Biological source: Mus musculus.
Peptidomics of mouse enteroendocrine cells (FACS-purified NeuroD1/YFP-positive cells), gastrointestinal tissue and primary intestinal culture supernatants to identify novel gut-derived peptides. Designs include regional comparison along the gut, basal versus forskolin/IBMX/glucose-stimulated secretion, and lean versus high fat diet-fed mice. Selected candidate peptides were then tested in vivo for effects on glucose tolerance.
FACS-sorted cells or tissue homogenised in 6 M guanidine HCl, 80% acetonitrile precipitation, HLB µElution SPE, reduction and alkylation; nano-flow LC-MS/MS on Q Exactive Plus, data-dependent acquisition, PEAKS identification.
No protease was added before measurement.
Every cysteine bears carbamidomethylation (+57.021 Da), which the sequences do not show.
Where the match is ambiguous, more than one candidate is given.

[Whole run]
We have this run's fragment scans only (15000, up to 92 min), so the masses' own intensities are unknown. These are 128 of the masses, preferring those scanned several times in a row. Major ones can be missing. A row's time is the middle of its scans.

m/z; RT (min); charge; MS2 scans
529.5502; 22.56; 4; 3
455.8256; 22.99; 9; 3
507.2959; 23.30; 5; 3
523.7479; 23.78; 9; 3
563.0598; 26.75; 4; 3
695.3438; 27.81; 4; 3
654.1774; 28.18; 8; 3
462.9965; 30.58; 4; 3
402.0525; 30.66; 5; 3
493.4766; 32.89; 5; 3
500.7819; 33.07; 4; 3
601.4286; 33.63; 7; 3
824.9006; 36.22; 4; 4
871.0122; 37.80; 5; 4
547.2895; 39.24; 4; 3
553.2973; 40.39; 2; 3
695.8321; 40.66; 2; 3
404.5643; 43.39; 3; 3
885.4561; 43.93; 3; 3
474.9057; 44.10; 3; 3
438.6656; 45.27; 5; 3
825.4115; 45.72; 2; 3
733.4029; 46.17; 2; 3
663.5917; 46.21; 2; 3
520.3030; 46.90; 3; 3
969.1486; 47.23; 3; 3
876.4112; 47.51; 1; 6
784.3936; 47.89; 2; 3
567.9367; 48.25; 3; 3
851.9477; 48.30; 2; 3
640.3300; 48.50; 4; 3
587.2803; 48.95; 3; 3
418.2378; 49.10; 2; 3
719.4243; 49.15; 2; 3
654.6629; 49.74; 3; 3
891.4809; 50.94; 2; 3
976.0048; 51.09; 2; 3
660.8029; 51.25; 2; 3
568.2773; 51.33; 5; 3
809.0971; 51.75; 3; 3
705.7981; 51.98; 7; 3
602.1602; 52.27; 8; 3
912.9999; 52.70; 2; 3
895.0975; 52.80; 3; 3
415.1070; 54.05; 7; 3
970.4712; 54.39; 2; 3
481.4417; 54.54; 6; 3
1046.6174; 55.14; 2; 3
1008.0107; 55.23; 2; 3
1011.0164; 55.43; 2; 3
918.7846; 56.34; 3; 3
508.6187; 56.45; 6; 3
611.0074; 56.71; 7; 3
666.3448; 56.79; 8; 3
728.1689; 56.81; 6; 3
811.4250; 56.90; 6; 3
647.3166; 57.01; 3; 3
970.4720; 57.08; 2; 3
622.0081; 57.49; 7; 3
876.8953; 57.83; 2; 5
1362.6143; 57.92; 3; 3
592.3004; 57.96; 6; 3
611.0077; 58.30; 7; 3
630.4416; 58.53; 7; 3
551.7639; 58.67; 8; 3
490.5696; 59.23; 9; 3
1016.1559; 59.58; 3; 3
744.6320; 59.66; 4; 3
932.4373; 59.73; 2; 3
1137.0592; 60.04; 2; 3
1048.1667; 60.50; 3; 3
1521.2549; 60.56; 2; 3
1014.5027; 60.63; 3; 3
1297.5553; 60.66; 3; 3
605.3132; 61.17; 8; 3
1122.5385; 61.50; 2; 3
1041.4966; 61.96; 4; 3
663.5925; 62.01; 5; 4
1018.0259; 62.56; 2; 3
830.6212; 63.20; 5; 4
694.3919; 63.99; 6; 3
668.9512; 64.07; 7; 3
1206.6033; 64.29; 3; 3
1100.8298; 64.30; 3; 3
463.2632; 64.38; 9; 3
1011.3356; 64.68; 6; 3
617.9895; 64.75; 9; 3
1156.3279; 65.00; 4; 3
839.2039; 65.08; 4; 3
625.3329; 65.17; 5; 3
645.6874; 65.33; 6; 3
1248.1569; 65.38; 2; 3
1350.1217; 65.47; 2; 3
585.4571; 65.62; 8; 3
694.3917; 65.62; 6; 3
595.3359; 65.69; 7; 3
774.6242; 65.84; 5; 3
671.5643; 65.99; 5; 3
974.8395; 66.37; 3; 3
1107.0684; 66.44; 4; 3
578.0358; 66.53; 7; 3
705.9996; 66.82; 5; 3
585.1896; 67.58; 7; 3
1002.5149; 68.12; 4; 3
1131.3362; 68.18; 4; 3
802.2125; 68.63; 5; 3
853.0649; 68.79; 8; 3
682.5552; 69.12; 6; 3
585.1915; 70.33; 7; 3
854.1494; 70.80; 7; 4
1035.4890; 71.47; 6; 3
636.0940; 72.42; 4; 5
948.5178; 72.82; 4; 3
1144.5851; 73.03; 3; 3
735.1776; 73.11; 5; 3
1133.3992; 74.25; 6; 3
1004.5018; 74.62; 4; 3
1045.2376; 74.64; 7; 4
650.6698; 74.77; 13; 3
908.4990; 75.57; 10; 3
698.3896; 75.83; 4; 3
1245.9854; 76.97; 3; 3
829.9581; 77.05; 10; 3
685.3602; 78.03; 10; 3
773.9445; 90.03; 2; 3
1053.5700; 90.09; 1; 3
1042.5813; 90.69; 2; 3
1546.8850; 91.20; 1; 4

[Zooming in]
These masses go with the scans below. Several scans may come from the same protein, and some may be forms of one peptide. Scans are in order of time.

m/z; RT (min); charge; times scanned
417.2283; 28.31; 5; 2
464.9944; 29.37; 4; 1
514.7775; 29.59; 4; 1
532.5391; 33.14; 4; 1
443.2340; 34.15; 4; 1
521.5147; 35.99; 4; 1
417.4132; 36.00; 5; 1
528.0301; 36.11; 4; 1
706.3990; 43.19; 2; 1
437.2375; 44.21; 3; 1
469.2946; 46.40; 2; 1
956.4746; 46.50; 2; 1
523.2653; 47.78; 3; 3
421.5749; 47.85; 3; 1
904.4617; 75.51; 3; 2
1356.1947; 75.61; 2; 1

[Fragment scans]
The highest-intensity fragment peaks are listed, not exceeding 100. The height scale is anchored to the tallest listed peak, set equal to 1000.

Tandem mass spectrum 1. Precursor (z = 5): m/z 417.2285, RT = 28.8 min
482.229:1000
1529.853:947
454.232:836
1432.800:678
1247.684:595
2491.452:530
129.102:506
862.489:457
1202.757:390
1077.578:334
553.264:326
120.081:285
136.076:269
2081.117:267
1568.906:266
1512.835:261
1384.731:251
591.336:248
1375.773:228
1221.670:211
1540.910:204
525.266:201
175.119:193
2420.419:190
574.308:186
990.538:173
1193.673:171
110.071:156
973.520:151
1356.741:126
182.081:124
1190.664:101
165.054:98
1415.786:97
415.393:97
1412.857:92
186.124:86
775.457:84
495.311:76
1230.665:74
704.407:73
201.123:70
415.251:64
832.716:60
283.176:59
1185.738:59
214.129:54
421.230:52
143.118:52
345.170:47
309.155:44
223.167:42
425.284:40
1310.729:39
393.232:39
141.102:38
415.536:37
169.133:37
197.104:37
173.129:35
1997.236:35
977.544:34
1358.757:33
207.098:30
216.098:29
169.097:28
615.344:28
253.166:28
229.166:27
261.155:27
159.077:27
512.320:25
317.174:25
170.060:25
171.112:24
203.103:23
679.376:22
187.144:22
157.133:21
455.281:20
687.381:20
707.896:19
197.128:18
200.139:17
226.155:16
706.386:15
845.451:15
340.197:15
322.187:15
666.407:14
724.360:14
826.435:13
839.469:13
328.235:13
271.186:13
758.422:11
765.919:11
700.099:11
Possible peptides:
* GRMHAPGKGLSQSALPYRR (confidence 99%)
Source protein: Small ribosomal subunit protein uS15 (Rps13, P62301)
Interpreted peaks: 482.229 [b4], 1529.853 [y14], 454.232 [a4], 1432.800 [y13], 1247.684 [y11], 862.489 [y7], 1077.578 [y9], 553.264 [b5], 136.076 [immonium Y], 1512.835 [y14-17], 591.336 [y4], 1375.773 [y12], 175.119 [y1], 574.308 [y4-17], 990.538 [y8], 110.071 [immonium H], 973.520 [y8-17], 1190.664 [y10], 1415.786 [y13-17], 186.124 [internal GK], 775.457 [y6], 1230.665 [y11-17], 201.123 [internal LS], 283.176 [internal PGK], 214.129 [b2], 143.118 [internal GL-28], 345.170 [b3], 141.102 [internal AP-28], 197.104 [b2-17], 173.129 [internal LS-28], 1358.757 [y12-17], 216.098 [internal SQ], 169.097 [internal AP], 615.344 [y11-18^2], 159.077 [internal SA], 317.174 [a3], 171.112 [internal GL], 707.896 [y13-18^2], 340.197 [internal PGKG]

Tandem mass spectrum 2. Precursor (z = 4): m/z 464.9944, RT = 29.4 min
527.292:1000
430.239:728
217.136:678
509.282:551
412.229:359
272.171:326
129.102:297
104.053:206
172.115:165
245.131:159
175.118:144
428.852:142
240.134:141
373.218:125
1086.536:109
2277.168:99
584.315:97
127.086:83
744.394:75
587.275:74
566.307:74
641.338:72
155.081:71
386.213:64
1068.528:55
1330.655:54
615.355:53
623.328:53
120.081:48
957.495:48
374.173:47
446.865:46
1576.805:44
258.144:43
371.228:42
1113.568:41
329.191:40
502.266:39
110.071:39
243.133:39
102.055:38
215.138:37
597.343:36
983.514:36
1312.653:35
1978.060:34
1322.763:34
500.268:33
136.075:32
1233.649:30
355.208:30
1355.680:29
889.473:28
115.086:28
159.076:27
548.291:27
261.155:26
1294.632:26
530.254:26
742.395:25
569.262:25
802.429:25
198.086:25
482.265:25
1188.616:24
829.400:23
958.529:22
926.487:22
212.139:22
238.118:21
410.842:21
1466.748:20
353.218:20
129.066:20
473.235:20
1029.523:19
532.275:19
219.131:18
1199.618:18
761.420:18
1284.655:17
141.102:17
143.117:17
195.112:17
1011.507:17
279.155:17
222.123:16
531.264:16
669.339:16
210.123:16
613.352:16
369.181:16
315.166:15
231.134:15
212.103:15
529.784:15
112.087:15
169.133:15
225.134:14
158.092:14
Possible peptides:
* MIEKLEKEGSAGGPGTPR (confidence 99%)
Source protein: Smoothelin (Smtn, Q921U8)
Interpreted peaks: 527.292 [y5], 430.239 [y4], 217.136 [a2], 509.282 [y5-18], 412.229 [y4-18], 272.171 [y2], 104.053 [immonium M], 245.131 [b2], 175.118 [y1], 240.134 [internal EK-18], 373.218 [y3], 584.315 [y6], 127.086 [internal GP-28], 744.394 [b6], 566.307 [y6-18], 641.338 [y7], 155.081 [internal GP], 1330.655 [b13], 615.355 [b5], 623.328 [y7-18], 374.173 [b3], 258.144 [internal EK], 371.228 [internal IEK], 1113.568 [y12], 502.266 [b4], 243.133 [internal IE], 102.055 [immonium E], 215.138 [internal IE-28], 597.343 [b5-18], 983.514 [b8-18], 1312.653 [b13-18], 500.268 [internal EKLE], 355.208 [y3-18], 1355.680 [y14], 159.076 [internal SA], 742.395 [y15^2], 353.218 [internal IEK-18], 129.066 [internal AG], 669.339 [y14-18^2], 315.166 [internal KEG], 212.103 [internal GGP], 529.784 [b9^2], 112.087 [immonium R-17], 158.092 [y1-17]

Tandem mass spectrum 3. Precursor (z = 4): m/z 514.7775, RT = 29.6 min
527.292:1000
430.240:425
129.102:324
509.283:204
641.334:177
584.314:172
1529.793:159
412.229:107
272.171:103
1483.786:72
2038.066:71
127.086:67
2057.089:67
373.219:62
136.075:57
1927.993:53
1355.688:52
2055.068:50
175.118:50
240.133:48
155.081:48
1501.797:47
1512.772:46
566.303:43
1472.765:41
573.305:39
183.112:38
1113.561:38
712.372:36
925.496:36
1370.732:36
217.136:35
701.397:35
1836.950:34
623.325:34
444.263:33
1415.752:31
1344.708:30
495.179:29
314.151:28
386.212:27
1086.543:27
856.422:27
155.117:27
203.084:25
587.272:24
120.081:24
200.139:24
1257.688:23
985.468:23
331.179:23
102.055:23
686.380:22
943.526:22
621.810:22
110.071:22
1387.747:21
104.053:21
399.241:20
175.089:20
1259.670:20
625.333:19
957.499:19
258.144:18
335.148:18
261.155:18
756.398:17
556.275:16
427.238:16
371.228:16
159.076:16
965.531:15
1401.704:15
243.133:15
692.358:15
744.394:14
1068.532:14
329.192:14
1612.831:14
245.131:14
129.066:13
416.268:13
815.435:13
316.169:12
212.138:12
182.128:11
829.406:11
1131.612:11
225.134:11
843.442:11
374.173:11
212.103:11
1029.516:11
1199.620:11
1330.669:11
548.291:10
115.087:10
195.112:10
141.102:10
Relative to scan 2, this peptide measures about 199.13 Da heavier. Recurring here: that scan's y2, y3, y4, y5, y6, y7, y12 and y14. Moved by the same mass: that scan's b2 to 444.263 (b4 here), b3 to 573.305 (b5 here), b4 to 701.397 (b6 here), b6 to 943.526 (b8 here), b13 to 1529.793 (b15 here).
Possible peptides:
* KAMIEKLEKEGSAGGPGTPR (confidence 99%)
Source protein: Smoothelin (Smtn, Q921U8)
Interpreted peaks: 527.292 [y5], 430.240 [y4], 509.283 [y5-18], 641.334 [y7], 584.314 [y6], 1529.793 [b15], 412.229 [y4-18], 272.171 [y2], 1483.786 [y15], 127.086 [internal GP-28], 373.219 [y3], 1927.993 [y19], 1355.688 [y14], 175.118 [y1], 240.133 [internal EK-18], 155.081 [internal GP], 1501.797 [a15], 1512.772 [b15-17], 566.303 [y6-18], 1472.765 [b14], 573.305 [b5], 183.112 [b2-17], 1113.561 [y12], 712.372 [y8], 217.136 [internal MI-28], 701.397 [b6], 623.325 [y7-18], 444.263 [b4], 1415.752 [b13], 1344.708 [b12], 314.151 [b3-17], 856.422 [y10], 203.084 [internal AM], 200.139 [b2], 1257.688 [b11], 985.468 [y11], 331.179 [b3], 102.055 [immonium E], 943.526 [b8], 621.810 [y13^2], 104.053 [immonium M], 175.089 [internal AM-28], 258.144 [internal EK], 756.398 [b15-18^2], 556.275 [b5-17], 427.238 [b4-17], 371.228 [internal IEK], 159.076 [internal SA], 243.133 [internal IE], 1612.831 [y16], 245.131 [internal MI], 129.066 [internal AG], 416.268 [a4], 316.169 [internal AMI], 182.128 [b2-18], 374.173 [internal MIE], 212.103 [internal GGP]

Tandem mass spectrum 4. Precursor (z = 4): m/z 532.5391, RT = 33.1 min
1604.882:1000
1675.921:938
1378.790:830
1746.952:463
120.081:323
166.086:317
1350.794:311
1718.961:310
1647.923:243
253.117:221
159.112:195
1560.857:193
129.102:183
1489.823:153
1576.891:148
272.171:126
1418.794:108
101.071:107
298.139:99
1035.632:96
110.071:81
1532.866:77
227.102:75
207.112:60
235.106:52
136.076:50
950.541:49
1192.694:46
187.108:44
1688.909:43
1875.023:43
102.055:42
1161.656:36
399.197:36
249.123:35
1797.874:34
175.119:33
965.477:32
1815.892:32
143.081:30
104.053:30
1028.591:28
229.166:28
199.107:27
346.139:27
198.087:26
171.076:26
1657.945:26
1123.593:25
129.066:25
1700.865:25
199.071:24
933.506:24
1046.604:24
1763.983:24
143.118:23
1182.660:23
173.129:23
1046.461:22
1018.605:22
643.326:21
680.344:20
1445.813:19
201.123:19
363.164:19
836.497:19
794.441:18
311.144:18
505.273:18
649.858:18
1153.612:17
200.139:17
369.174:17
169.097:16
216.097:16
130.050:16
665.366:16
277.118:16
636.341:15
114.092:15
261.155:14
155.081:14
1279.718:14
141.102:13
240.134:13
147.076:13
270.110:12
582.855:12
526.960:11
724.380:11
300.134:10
Possible peptides:
* SVSGRKVASRPGPVPEAAQSF (confidence 99%)
Source protein: Myosin-14 (Myh14, Q6URW6)
Interpreted peaks: 1604.882 [b16], 1675.921 [b17], 1378.790 [b14], 1746.952 [b18], 120.081 [immonium F], 166.086 [y1], 1350.794 [a14], 1718.961 [a18], 1647.923 [a17], 253.117 [y2], 159.112 [a2], 1576.891 [a16], 101.071 [immonium Q], 298.139 [internal PEA], 227.102 [internal PE], 235.106 [y2-18], 187.108 [b2], 1875.023 [b19], 102.055 [immonium E], 143.081 [internal AA], 1028.591 [b10], 199.107 [internal PE-28], 198.087 [internal QS-18], 1182.660 [b12], 363.164 [y3-18], 794.441 [b16-17^2], 369.174 [internal PEAA], 169.097 [b2-18], 216.097 [internal QS], 155.081 [internal PG], 1279.718 [b13]

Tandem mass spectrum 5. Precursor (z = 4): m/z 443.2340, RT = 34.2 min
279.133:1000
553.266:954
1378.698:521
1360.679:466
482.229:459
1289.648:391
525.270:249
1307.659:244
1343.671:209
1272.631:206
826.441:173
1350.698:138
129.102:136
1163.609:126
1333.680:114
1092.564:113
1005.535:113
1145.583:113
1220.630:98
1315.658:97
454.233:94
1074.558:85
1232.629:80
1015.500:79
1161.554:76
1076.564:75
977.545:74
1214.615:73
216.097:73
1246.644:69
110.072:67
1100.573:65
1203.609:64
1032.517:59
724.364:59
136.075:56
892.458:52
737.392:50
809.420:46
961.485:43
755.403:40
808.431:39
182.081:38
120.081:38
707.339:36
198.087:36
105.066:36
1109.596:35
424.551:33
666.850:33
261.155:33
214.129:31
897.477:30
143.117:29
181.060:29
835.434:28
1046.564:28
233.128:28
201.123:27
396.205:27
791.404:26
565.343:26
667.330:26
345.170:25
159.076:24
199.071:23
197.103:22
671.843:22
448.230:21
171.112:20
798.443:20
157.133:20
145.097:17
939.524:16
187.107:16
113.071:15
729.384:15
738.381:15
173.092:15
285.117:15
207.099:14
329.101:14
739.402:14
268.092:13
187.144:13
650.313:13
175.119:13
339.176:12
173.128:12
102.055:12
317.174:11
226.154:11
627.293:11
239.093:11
Against scan 1, this peptide measures about 312.20 Da lighter. The peaks in common include scan 1's b2, b3, b4 and b5. Moved by the same mass: scan 1's y4 to 279.133 (y2 here).
Possible peptides:
* GRMHAPGKGLSQSALPY (confidence 99%)
Source protein: Small ribosomal subunit protein uS15 (Rps13, P62301)
Interpreted peaks: 279.133 [y2], 553.266 [b5], 1378.698 [b14], 1360.679 [b14-18], 482.229 [b4], 1289.648 [b13-18], 525.270 [a5], 1307.659 [b13], 1350.698 [a14], 1092.564 [b11], 1005.535 [b10], 1220.630 [b12], 454.233 [a4], 1074.558 [b11-18], 977.545 [a10], 216.097 [internal SQ], 110.072 [immonium H], 1203.609 [b12-17], 136.075 [immonium Y], 892.458 [b9], 737.392 [b15-18^2], 182.081 [y1], 707.339 [b7], 198.087 [internal SQ-18], 214.129 [b2], 143.117 [internal GL-28], 835.434 [b8], 201.123 [internal LS], 345.170 [b3], 159.076 [internal SA], 197.103 [b2-17], 171.112 [internal GL], 650.313 [b6], 173.128 [internal LS-28], 317.174 [a3]

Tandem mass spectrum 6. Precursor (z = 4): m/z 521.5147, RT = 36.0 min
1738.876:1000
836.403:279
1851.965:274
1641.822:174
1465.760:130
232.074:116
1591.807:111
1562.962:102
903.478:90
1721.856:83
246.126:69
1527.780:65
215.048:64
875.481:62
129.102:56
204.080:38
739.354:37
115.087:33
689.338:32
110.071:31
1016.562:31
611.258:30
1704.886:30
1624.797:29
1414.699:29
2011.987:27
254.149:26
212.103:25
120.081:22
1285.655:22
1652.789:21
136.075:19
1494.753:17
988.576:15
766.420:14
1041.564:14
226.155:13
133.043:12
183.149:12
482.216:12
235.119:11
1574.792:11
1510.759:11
Possible peptides:
* ACLPNLERVGHPKERCF (confidence 99%)
Source protein: NADH-cytochrome b5 reductase 3 (Cyb5r3, Q9DCN2)
Interpreted peaks: 1738.876 [y14], 836.403 [y6], 1851.965 [y15], 1641.822 [y13], 232.074 [b2], 1721.856 [y14-17], 1527.780 [y12], 204.080 [a2], 739.354 [y5], 110.071 [immonium H], 611.258 [y4], 1624.797 [y13-17], 1414.699 [y11], 2011.987 [y16], 212.103 [internal PN], 120.081 [immonium F], 1285.655 [y10], 226.155 [internal PK], 133.043 [immonium C(cam)], 482.216 [y3], 235.119 [internal HP], 1510.759 [y12-17]

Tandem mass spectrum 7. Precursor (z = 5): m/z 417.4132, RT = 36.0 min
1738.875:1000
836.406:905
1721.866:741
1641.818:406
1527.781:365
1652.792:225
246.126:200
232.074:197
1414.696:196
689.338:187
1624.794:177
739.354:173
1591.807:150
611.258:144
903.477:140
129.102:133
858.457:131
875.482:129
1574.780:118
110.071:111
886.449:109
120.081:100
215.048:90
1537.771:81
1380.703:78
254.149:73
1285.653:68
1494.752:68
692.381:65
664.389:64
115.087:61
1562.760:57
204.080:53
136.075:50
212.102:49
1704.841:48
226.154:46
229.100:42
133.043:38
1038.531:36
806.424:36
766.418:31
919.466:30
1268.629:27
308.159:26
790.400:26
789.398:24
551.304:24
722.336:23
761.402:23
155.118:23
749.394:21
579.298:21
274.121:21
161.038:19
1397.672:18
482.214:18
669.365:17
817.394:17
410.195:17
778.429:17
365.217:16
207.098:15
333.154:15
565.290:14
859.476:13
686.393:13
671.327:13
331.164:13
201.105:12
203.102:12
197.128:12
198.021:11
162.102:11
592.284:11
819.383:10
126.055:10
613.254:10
Same neutral mass as scan 6, at another charge and at about the same time. The peaks in common include that scan's y4, y5, y6, y10, y11, y12, y13 and y14.
Possible peptides:
* ACLPNLERVGHPKERCF (confidence 99%)
Source protein: NADH-cytochrome b5 reductase 3 (Cyb5r3, Q9DCN2)
Interpreted peaks: 1738.875 [y14], 836.406 [y6], 1641.818 [y13], 1527.781 [y12], 246.126 [internal CL-28], 232.074 [b2], 1414.696 [y11], 1624.794 [y13-17], 739.354 [y5], 611.258 [y4], 110.071 [immonium H], 120.081 [immonium F], 1285.653 [y10], 204.080 [a2], 212.102 [internal PN], 226.154 [internal PK], 133.043 [immonium C(cam)], 1268.629 [y10-17], 274.121 [internal CL], 1397.672 [y11-17], 482.214 [y3], 410.195 [y6-17^2], 671.327 [internal PKERC], 819.383 [y6-17]

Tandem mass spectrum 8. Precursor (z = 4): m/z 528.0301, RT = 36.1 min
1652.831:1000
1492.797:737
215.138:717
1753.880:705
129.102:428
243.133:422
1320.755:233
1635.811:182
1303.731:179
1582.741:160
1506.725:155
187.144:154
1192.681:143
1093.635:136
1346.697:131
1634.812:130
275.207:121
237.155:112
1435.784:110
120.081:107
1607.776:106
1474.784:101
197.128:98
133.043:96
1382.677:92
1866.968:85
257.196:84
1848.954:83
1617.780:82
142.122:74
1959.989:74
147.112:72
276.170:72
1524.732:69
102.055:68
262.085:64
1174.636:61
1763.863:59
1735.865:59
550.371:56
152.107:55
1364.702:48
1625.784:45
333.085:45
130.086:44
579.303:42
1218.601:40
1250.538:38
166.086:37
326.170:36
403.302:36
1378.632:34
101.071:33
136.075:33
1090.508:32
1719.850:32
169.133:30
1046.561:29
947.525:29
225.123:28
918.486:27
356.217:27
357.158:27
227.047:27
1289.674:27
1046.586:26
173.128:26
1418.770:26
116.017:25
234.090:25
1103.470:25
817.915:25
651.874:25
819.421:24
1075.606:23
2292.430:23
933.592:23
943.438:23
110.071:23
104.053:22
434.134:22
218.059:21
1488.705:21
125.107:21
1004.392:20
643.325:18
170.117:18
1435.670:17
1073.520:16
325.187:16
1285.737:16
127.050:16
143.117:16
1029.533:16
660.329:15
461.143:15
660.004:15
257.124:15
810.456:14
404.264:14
Possible peptides:
* LELTCGDQVCRQVFKKK (confidence 99%)
Source protein: Retinol-binding protein 2 (Rbp2, Q08652)
Interpreted peaks: 1652.831 [y13], 1492.797 [y12], 215.138 [a2], 1753.880 [y14], 129.102 [y1-18], 243.133 [b2], 1320.755 [y10], 1635.811 [y13-17], 1303.731 [y10-17], 1093.635 [y8], 1634.812 [y13-18], 275.207 [y2], 1435.784 [y11], 120.081 [immonium F], 1474.784 [y12-18], 133.043 [immonium C(cam)], 1866.968 [y15], 257.196 [y2-18], 1848.954 [y15-18], 147.112 [y1], 276.170 [internal FK], 102.055 [immonium E], 262.085 [internal TC], 1735.865 [y14-18], 550.371 [y4], 333.085 [internal CGD], 130.086 [y1-17], 403.302 [y3], 101.071 [immonium Q], 225.123 [b2-18], 356.217 [b3], 234.090 [internal TC-28], 817.915 [y13-18^2], 933.592 [y7], 434.134 [internal TCGD], 218.059 [internal CG], 461.143 [internal CGDQ], 404.264 [internal FKK]

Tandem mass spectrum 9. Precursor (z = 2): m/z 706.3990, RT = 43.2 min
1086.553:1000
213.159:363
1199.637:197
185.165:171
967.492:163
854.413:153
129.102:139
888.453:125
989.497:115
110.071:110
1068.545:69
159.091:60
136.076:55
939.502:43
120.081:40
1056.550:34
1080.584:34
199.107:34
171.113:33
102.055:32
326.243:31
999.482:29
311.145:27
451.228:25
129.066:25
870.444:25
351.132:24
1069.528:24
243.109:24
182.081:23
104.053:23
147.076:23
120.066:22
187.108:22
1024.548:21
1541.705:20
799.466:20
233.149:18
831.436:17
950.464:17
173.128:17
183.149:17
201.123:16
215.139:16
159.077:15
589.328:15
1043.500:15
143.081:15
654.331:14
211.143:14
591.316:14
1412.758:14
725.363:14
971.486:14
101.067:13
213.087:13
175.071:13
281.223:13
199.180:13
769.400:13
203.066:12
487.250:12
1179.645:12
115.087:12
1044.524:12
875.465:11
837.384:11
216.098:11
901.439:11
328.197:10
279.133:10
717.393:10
Possible peptides:
* VLLPTGNQRAELT (confidence 99%)
Source protein: Smoothelin (Smtn, Q921U8)
Interpreted peaks: 1086.553 [y10], 213.159 [b2], 1199.637 [y11], 185.165 [a2], 888.453 [y8], 989.497 [y9], 1068.545 [y10-18], 199.107 [internal PT], 171.113 [internal PT-28], 102.055 [y1-18], 326.243 [b3], 870.444 [y8-18], 1069.528 [y10-17], 243.109 [internal NQ], 120.066 [y1], 233.149 [y2], 831.436 [y7], 183.149 [internal LP-28], 215.139 [y2-18], 159.077 [internal TG], 589.328 [y5], 654.331 [internal PTGNQR], 211.143 [internal LP], 591.316 [y11-18^2], 971.486 [y9-18], 1179.645 [b11], 717.393 [y6]

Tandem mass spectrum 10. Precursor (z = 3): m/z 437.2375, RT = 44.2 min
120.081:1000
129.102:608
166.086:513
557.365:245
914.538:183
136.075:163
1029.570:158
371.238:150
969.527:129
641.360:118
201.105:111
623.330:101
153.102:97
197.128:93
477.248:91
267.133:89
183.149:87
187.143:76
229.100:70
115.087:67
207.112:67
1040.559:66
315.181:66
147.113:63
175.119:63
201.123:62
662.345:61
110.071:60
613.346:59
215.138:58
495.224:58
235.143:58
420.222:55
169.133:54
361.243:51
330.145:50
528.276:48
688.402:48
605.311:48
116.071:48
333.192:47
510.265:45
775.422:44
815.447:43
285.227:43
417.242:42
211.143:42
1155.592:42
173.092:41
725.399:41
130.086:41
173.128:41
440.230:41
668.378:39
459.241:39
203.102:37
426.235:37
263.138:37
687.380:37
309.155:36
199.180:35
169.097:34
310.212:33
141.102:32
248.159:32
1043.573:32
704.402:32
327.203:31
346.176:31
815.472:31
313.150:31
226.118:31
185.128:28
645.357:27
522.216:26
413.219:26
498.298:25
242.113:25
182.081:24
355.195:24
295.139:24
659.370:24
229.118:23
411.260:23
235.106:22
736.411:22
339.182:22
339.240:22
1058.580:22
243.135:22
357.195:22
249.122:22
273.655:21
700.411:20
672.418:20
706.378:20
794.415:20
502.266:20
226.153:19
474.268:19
Possible peptides:
* GKFSGPLKPMTF (confidence 99%)
Source protein: Cadherin-17 (Cdh17, Q9R100)
Interpreted peaks: 120.081 [immonium F], 166.086 [y1], 623.330 [y5], 477.248 [b5], 267.133 [y2], 315.181 [b3-18], 495.224 [y4], 420.222 [b4], 330.145 [internal PMT], 605.311 [y5-18], 333.192 [b3], 815.447 [y7-18], 668.378 [internal PLKPMT], 459.241 [b5-18], 687.380 [b7], 169.097 [b2-17], 1043.573 [b10], 815.472 [b8], 242.113 [internal SGP], 355.195 [internal SGPL], 736.411 [y6], 339.240 [internal PLK], 357.195 [internal KPM], 249.122 [y2-18]

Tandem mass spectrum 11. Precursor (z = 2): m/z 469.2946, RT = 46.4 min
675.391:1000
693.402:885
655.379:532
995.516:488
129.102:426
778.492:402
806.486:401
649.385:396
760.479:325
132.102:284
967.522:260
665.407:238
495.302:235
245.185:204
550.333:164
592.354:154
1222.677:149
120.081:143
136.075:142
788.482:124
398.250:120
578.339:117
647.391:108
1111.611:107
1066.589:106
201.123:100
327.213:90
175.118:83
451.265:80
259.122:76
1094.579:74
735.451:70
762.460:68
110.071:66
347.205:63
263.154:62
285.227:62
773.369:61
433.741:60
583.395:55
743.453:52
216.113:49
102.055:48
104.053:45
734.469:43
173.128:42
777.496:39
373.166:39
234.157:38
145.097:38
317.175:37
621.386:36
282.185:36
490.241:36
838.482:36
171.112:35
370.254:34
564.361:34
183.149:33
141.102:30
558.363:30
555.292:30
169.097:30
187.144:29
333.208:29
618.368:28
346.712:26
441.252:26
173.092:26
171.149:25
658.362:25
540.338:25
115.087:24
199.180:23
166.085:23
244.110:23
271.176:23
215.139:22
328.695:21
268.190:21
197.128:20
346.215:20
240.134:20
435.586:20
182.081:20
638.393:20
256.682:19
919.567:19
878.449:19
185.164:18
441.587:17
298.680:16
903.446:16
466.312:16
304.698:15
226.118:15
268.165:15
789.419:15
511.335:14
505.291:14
Possible peptides:
* GLRAPPTLL (confidence 98%)
Source protein: Smoothelin (Smtn, Q921U8)
Interpreted peaks: 675.391 [b7-18], 693.402 [b7], 778.492 [a8], 806.486 [b8], 132.102 [y1], 665.407 [a7], 495.302 [b5], 245.185 [y2], 592.354 [b6], 788.482 [b8-18], 398.250 [b4], 327.213 [b3], 347.205 [b7^2], 171.112 [b2], 370.254 [a4], 564.361 [a6], 540.338 [y5]

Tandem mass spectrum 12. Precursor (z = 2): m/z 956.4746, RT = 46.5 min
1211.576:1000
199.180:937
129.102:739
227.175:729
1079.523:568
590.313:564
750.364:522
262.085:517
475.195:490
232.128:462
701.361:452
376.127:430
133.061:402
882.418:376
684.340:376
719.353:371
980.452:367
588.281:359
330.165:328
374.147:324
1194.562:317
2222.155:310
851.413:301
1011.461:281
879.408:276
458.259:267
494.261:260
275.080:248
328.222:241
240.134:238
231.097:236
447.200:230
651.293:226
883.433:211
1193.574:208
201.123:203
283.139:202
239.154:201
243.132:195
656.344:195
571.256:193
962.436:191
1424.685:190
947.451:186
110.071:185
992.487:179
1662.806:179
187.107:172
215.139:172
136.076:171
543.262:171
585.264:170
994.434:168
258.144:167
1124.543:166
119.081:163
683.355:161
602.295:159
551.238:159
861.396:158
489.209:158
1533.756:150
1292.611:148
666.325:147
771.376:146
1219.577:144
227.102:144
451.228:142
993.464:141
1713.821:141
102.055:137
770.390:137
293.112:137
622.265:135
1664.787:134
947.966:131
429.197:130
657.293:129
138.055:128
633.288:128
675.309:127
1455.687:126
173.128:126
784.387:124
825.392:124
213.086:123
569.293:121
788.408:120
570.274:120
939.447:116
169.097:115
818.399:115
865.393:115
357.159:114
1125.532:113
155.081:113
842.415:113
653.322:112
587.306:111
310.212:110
Possible peptides:
* ILTCNVSLEYEKTEVN (confidence 99%)
Source protein: T-complex protein 1 subunit zeta (Cct6a, P80317)
Interpreted peaks: 1211.576 [y10], 199.180 [a2], 227.175 [b2], 590.313 [y5], 475.195 [internal TCNV], 232.128 [y2], 701.361 [b6], 376.127 [internal TCN], 133.061 [y1], 882.418 [y7], 684.340 [b6-17], 719.353 [y6], 330.165 [internal SLE], 374.147 [internal CNV], 1011.461 [y8], 458.259 [internal KTEV], 328.222 [b3], 1193.574 [b10], 1424.685 [y12], 1662.806 [b14-18], 136.076 [immonium Y], 585.264 [b5-17], 994.434 [y8-17], 1124.543 [y9], 683.355 [b6-18], 602.295 [b5], 489.209 [internal LTCN], 1533.756 [b13-18], 771.376 [b7-17], 102.055 [immonium E], 770.390 [b7-18], 865.393 [y7-17], 310.212 [b3-18]

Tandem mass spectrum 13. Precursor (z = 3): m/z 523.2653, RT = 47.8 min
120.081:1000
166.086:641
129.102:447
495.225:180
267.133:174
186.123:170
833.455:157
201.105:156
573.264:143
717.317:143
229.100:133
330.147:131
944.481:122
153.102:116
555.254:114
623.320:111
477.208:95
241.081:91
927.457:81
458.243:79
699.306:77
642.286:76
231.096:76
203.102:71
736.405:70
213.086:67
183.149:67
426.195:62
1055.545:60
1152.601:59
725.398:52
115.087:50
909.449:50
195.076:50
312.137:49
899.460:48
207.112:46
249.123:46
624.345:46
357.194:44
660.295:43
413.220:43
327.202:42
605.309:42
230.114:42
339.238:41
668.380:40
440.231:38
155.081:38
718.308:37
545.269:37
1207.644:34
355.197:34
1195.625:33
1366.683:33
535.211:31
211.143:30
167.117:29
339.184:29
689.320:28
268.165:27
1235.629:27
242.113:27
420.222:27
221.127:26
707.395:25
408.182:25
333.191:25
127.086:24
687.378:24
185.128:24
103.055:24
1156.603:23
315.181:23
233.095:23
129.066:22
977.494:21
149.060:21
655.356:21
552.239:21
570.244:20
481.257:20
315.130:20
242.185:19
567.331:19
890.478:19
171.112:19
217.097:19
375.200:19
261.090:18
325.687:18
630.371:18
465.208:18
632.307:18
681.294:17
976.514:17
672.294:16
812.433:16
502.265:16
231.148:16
Relative to scan 10, this peptide measures about 258.08 Da heavier. The peaks in common include scan 10's y1, y2, y4, y5 and y6.
Possible peptides:
* EEGKFSGPLKPMTF (confidence 99%)
Source protein: Cadherin-17 (Cdh17, Q9R100)
Interpreted peaks: 120.081 [immonium F], 166.086 [y1], 495.225 [y4], 267.133 [y2], 186.123 [internal GK], 833.455 [y7], 201.105 [internal PM-28], 573.264 [b5-18], 717.317 [b7-18], 229.100 [internal PM], 330.147 [internal PMT], 623.320 [y5], 241.081 [b2-18], 927.457 [b9-18], 458.243 [internal KPMT], 231.096 [a2], 736.405 [y6], 183.149 [internal PL-28], 426.195 [b4-18], 1055.545 [b10-18], 1152.601 [b11-18], 312.137 [internal PMT-18], 249.123 [y2-18], 357.194 [internal KPM], 660.295 [b6-18], 605.309 [y5-18], 339.238 [internal PLK], 668.380 [internal PLKPMT], 155.081 [internal GP], 718.308 [b7-17], 355.197 [internal SGPL], 211.143 [internal PL], 268.165 [internal GPL], 242.113 [internal SGP], 420.222 [internal GKFS], 408.182 [b8-17^2], 333.191 [internal GKF], 127.086 [internal GP-28], 233.095 [internal MT], 655.356 [y12^2], 242.185 [internal LK], 567.331 [internal PLKPM], 890.478 [y8]

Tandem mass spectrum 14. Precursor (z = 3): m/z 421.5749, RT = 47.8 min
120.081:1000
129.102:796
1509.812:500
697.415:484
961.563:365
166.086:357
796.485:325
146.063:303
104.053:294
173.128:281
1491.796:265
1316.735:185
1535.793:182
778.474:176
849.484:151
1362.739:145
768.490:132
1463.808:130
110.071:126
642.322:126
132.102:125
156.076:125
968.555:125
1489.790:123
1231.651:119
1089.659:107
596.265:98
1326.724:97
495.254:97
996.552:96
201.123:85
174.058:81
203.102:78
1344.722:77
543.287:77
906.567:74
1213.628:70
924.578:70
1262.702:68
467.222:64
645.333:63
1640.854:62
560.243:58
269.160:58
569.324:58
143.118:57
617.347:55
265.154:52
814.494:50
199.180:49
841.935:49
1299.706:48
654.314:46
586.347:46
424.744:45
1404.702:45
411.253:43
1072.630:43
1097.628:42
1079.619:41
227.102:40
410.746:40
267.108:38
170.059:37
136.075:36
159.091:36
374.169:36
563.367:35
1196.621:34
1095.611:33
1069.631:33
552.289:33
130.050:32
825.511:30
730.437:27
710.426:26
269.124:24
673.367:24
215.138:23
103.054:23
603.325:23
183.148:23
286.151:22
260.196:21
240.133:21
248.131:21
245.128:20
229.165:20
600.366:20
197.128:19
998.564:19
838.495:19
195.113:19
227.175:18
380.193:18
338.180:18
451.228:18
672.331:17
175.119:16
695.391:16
Possible peptides:
* [Acetyl]-MKPARLMKVF (confidence 60%)
Source protein: Glyoxylate reductase/hydroxypyruvate reductase (Grhpr, Q91Z53), if the peptide is right
Interpreted peaks: 120.081 [immonium F], 697.415 [internal PARLMK], 961.563 [y8], 166.086 [y1], 146.063 [a1], 104.053 [immonium M], 1089.659 [y9], 174.058 [b1], 1262.702 [parent], 569.324 [internal PARLM], 265.154 [y2], 1072.630 [y9-17], 1097.628 [b9], 1079.619 [b9-18], 1069.631 [a9], 197.128 [y3^2], 998.564 [b8]

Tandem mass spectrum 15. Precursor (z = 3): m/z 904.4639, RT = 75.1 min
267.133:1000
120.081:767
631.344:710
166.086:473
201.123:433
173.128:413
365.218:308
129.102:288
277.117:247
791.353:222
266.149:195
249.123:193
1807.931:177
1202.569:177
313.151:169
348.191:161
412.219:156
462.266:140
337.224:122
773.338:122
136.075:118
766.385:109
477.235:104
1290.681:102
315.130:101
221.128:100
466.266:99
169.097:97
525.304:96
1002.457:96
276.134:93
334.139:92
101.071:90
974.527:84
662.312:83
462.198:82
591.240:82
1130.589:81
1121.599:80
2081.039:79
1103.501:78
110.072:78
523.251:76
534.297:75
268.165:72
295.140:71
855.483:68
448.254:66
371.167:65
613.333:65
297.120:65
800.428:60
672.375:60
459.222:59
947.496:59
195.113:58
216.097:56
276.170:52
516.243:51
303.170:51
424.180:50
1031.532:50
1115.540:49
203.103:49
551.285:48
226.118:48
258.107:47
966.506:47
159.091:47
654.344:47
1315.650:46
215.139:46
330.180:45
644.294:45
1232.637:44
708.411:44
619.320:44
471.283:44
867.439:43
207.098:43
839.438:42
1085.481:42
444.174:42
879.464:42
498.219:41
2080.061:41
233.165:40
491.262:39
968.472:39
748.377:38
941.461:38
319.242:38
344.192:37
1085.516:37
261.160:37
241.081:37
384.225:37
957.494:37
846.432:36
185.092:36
Possible peptides:
* SIFEGQEPSQVIFQFKTNPPAVTF (confidence 99%)
Source protein: Cadherin-17 (Cdh17, Q9R100)
Interpreted peaks: 267.133 [y2], 120.081 [immonium F], 631.344 [y6], 166.086 [y1], 201.123 [b2], 173.128 [a2], 365.218 [internal PPAV], 277.117 [internal FE], 791.353 [b7], 266.149 [internal PPA], 249.123 [y2-18], 1202.569 [b11], 313.151 [internal PSQ], 348.191 [b3], 412.219 [internal PSQV], 773.338 [b7-18], 477.235 [b4], 315.130 [internal EGQ], 466.266 [internal PPAVT], 169.097 [internal PA], 525.304 [internal PSQVI], 276.134 [internal FQ], 334.139 [internal FEG], 101.071 [immonium Q], 974.527 [y9], 662.312 [b6], 462.198 [internal FEGQ], 1121.599 [y10], 2081.039 [b18], 1103.501 [b10], 534.297 [y5], 268.165 [internal PAV], 295.140 [internal PSQ-18], 613.333 [y6-18], 297.120 [internal EGQ-18], 672.375 [internal PSQVIF], 459.222 [b4-18], 195.113 [internal PP], 216.097 [internal SQ], 276.170 [internal FK], 516.243 [b5-18], 258.107 [internal QE], 1315.650 [b12], 330.180 [b3-18], 1232.637 [y11-17], 1085.481 [b10-18], 444.174 [internal EGQE], 233.165 [internal IF-28], 491.262 [internal FKTN], 344.192 [internal KTN], 261.160 [internal IF], 957.494 [y9-17], 846.432 [y8], 185.092 [internal PS]

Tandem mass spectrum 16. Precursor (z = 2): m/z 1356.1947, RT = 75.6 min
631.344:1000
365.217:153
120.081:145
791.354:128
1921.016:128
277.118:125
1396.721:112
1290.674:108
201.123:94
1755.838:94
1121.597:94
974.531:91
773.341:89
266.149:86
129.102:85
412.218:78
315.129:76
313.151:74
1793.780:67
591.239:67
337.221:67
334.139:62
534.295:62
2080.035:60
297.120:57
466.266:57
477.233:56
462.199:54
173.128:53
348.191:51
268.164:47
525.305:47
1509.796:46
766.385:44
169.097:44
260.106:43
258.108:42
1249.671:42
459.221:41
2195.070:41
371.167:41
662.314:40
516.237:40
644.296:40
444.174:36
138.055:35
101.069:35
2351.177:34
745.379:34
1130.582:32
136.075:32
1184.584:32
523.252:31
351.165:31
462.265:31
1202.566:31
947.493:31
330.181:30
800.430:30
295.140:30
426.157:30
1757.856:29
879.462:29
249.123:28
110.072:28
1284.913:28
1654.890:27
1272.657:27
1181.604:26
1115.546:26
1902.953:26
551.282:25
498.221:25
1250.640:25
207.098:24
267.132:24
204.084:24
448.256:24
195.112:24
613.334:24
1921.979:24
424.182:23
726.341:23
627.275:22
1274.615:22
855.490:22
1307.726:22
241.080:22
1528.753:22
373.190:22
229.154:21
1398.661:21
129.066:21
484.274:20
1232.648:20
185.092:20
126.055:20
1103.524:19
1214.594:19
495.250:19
Same neutral mass as scan 15, in a different charge state. The peaks in common include that scan's b6, b7, b11, y2, y5, y6, y9 and y10.
Possible peptides:
* SIFEGQEPSQVIFQFKTNPPAVTF (confidence 99%)
Source protein: Cadherin-17 (Cdh17, Q9R100)
Interpreted peaks: 631.344 [y6], 365.217 [internal PPAV], 120.081 [immonium F], 791.354 [b7], 1921.016 [y17], 277.118 [internal FE], 1396.721 [y12], 201.123 [b2], 1121.597 [y10], 974.531 [y9], 773.341 [b7-18], 266.149 [internal PPA], 412.218 [internal PSQV], 315.129 [internal EGQ], 313.151 [internal PSQ], 334.139 [internal FEG], 534.295 [y5], 297.120 [internal EGQ-18], 466.266 [internal PPAVT], 477.233 [b4], 462.199 [internal FEGQ], 173.128 [a2], 348.191 [b3], 268.164 [internal PAV], 525.305 [internal PSQVI], 1509.796 [y13], 169.097 [internal PA], 258.108 [internal QE], 459.221 [b4-18], 662.314 [b6], 644.296 [b6-18], 444.174 [internal EGQE], 101.069 [immonium Q], 745.379 [y7], 1202.566 [b11], 330.181 [b3-18], 295.140 [internal PSQ-18], 249.123 [y2-18], 267.132 [y2], 195.112 [internal PP], 613.334 [y6-18], 185.092 [internal PS]

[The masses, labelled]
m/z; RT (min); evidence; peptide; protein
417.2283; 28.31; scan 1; GRMHAPGKGLSQSALPYRR; Rps13
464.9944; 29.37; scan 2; MIEKLEKEGSAGGPGTPR; Smtn
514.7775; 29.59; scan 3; KAMIEKLEKEGSAGGPGTPR; Smtn
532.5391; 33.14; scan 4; SVSGRKVASRPGPVPEAAQSF; Myh14
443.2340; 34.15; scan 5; GRMHAPGKGLSQSALPY; Rps13
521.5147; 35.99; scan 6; ACLPNLERVGHPKERCF; Cyb5r3
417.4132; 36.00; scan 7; ACLPNLERVGHPKERCF; Cyb5r3
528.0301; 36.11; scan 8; LELTCGDQVCRQVFKKK; Rbp2
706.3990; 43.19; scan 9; VLLPTGNQRAELT; Smtn
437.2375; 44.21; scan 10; GKFSGPLKPMTF; Cdh17
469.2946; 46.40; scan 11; GLRAPPTLL; Smtn
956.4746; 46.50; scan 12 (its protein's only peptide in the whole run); ILTCNVSLEYEKTEVN; Cct6a (rests on one peptide)
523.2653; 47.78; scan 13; EEGKFSGPLKPMTF; Cdh17
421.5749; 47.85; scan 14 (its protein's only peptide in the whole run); [Acetyl]-MKPARLMKVF (uncertain); Grhpr, if the peptide is right (rests on one peptide)
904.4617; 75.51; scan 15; SIFEGQEPSQVIFQFKTNPPAVTF; Cdh17
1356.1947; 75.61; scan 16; SIFEGQEPSQVIFQFKTNPPAVTF; Cdh17

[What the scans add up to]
- Scans 1 and 5: 2 peptides of Small ribosomal subunit protein uS15 (Rps13, P62301). These scans cover residues 2-20 of its 151 residues.
- Scans 2, 3, 9 and 11: 4 peptides of Smoothelin (Smtn, Q921U8). These scans cover residues 475-487, 489-497 and 771-790 of its 923 residues.
- Scans 10, 13, 15 and 16: 3 peptides of Cadherin-17 (Cdh17, Q9R100). These scans cover residues 22-59 of its 827 residues.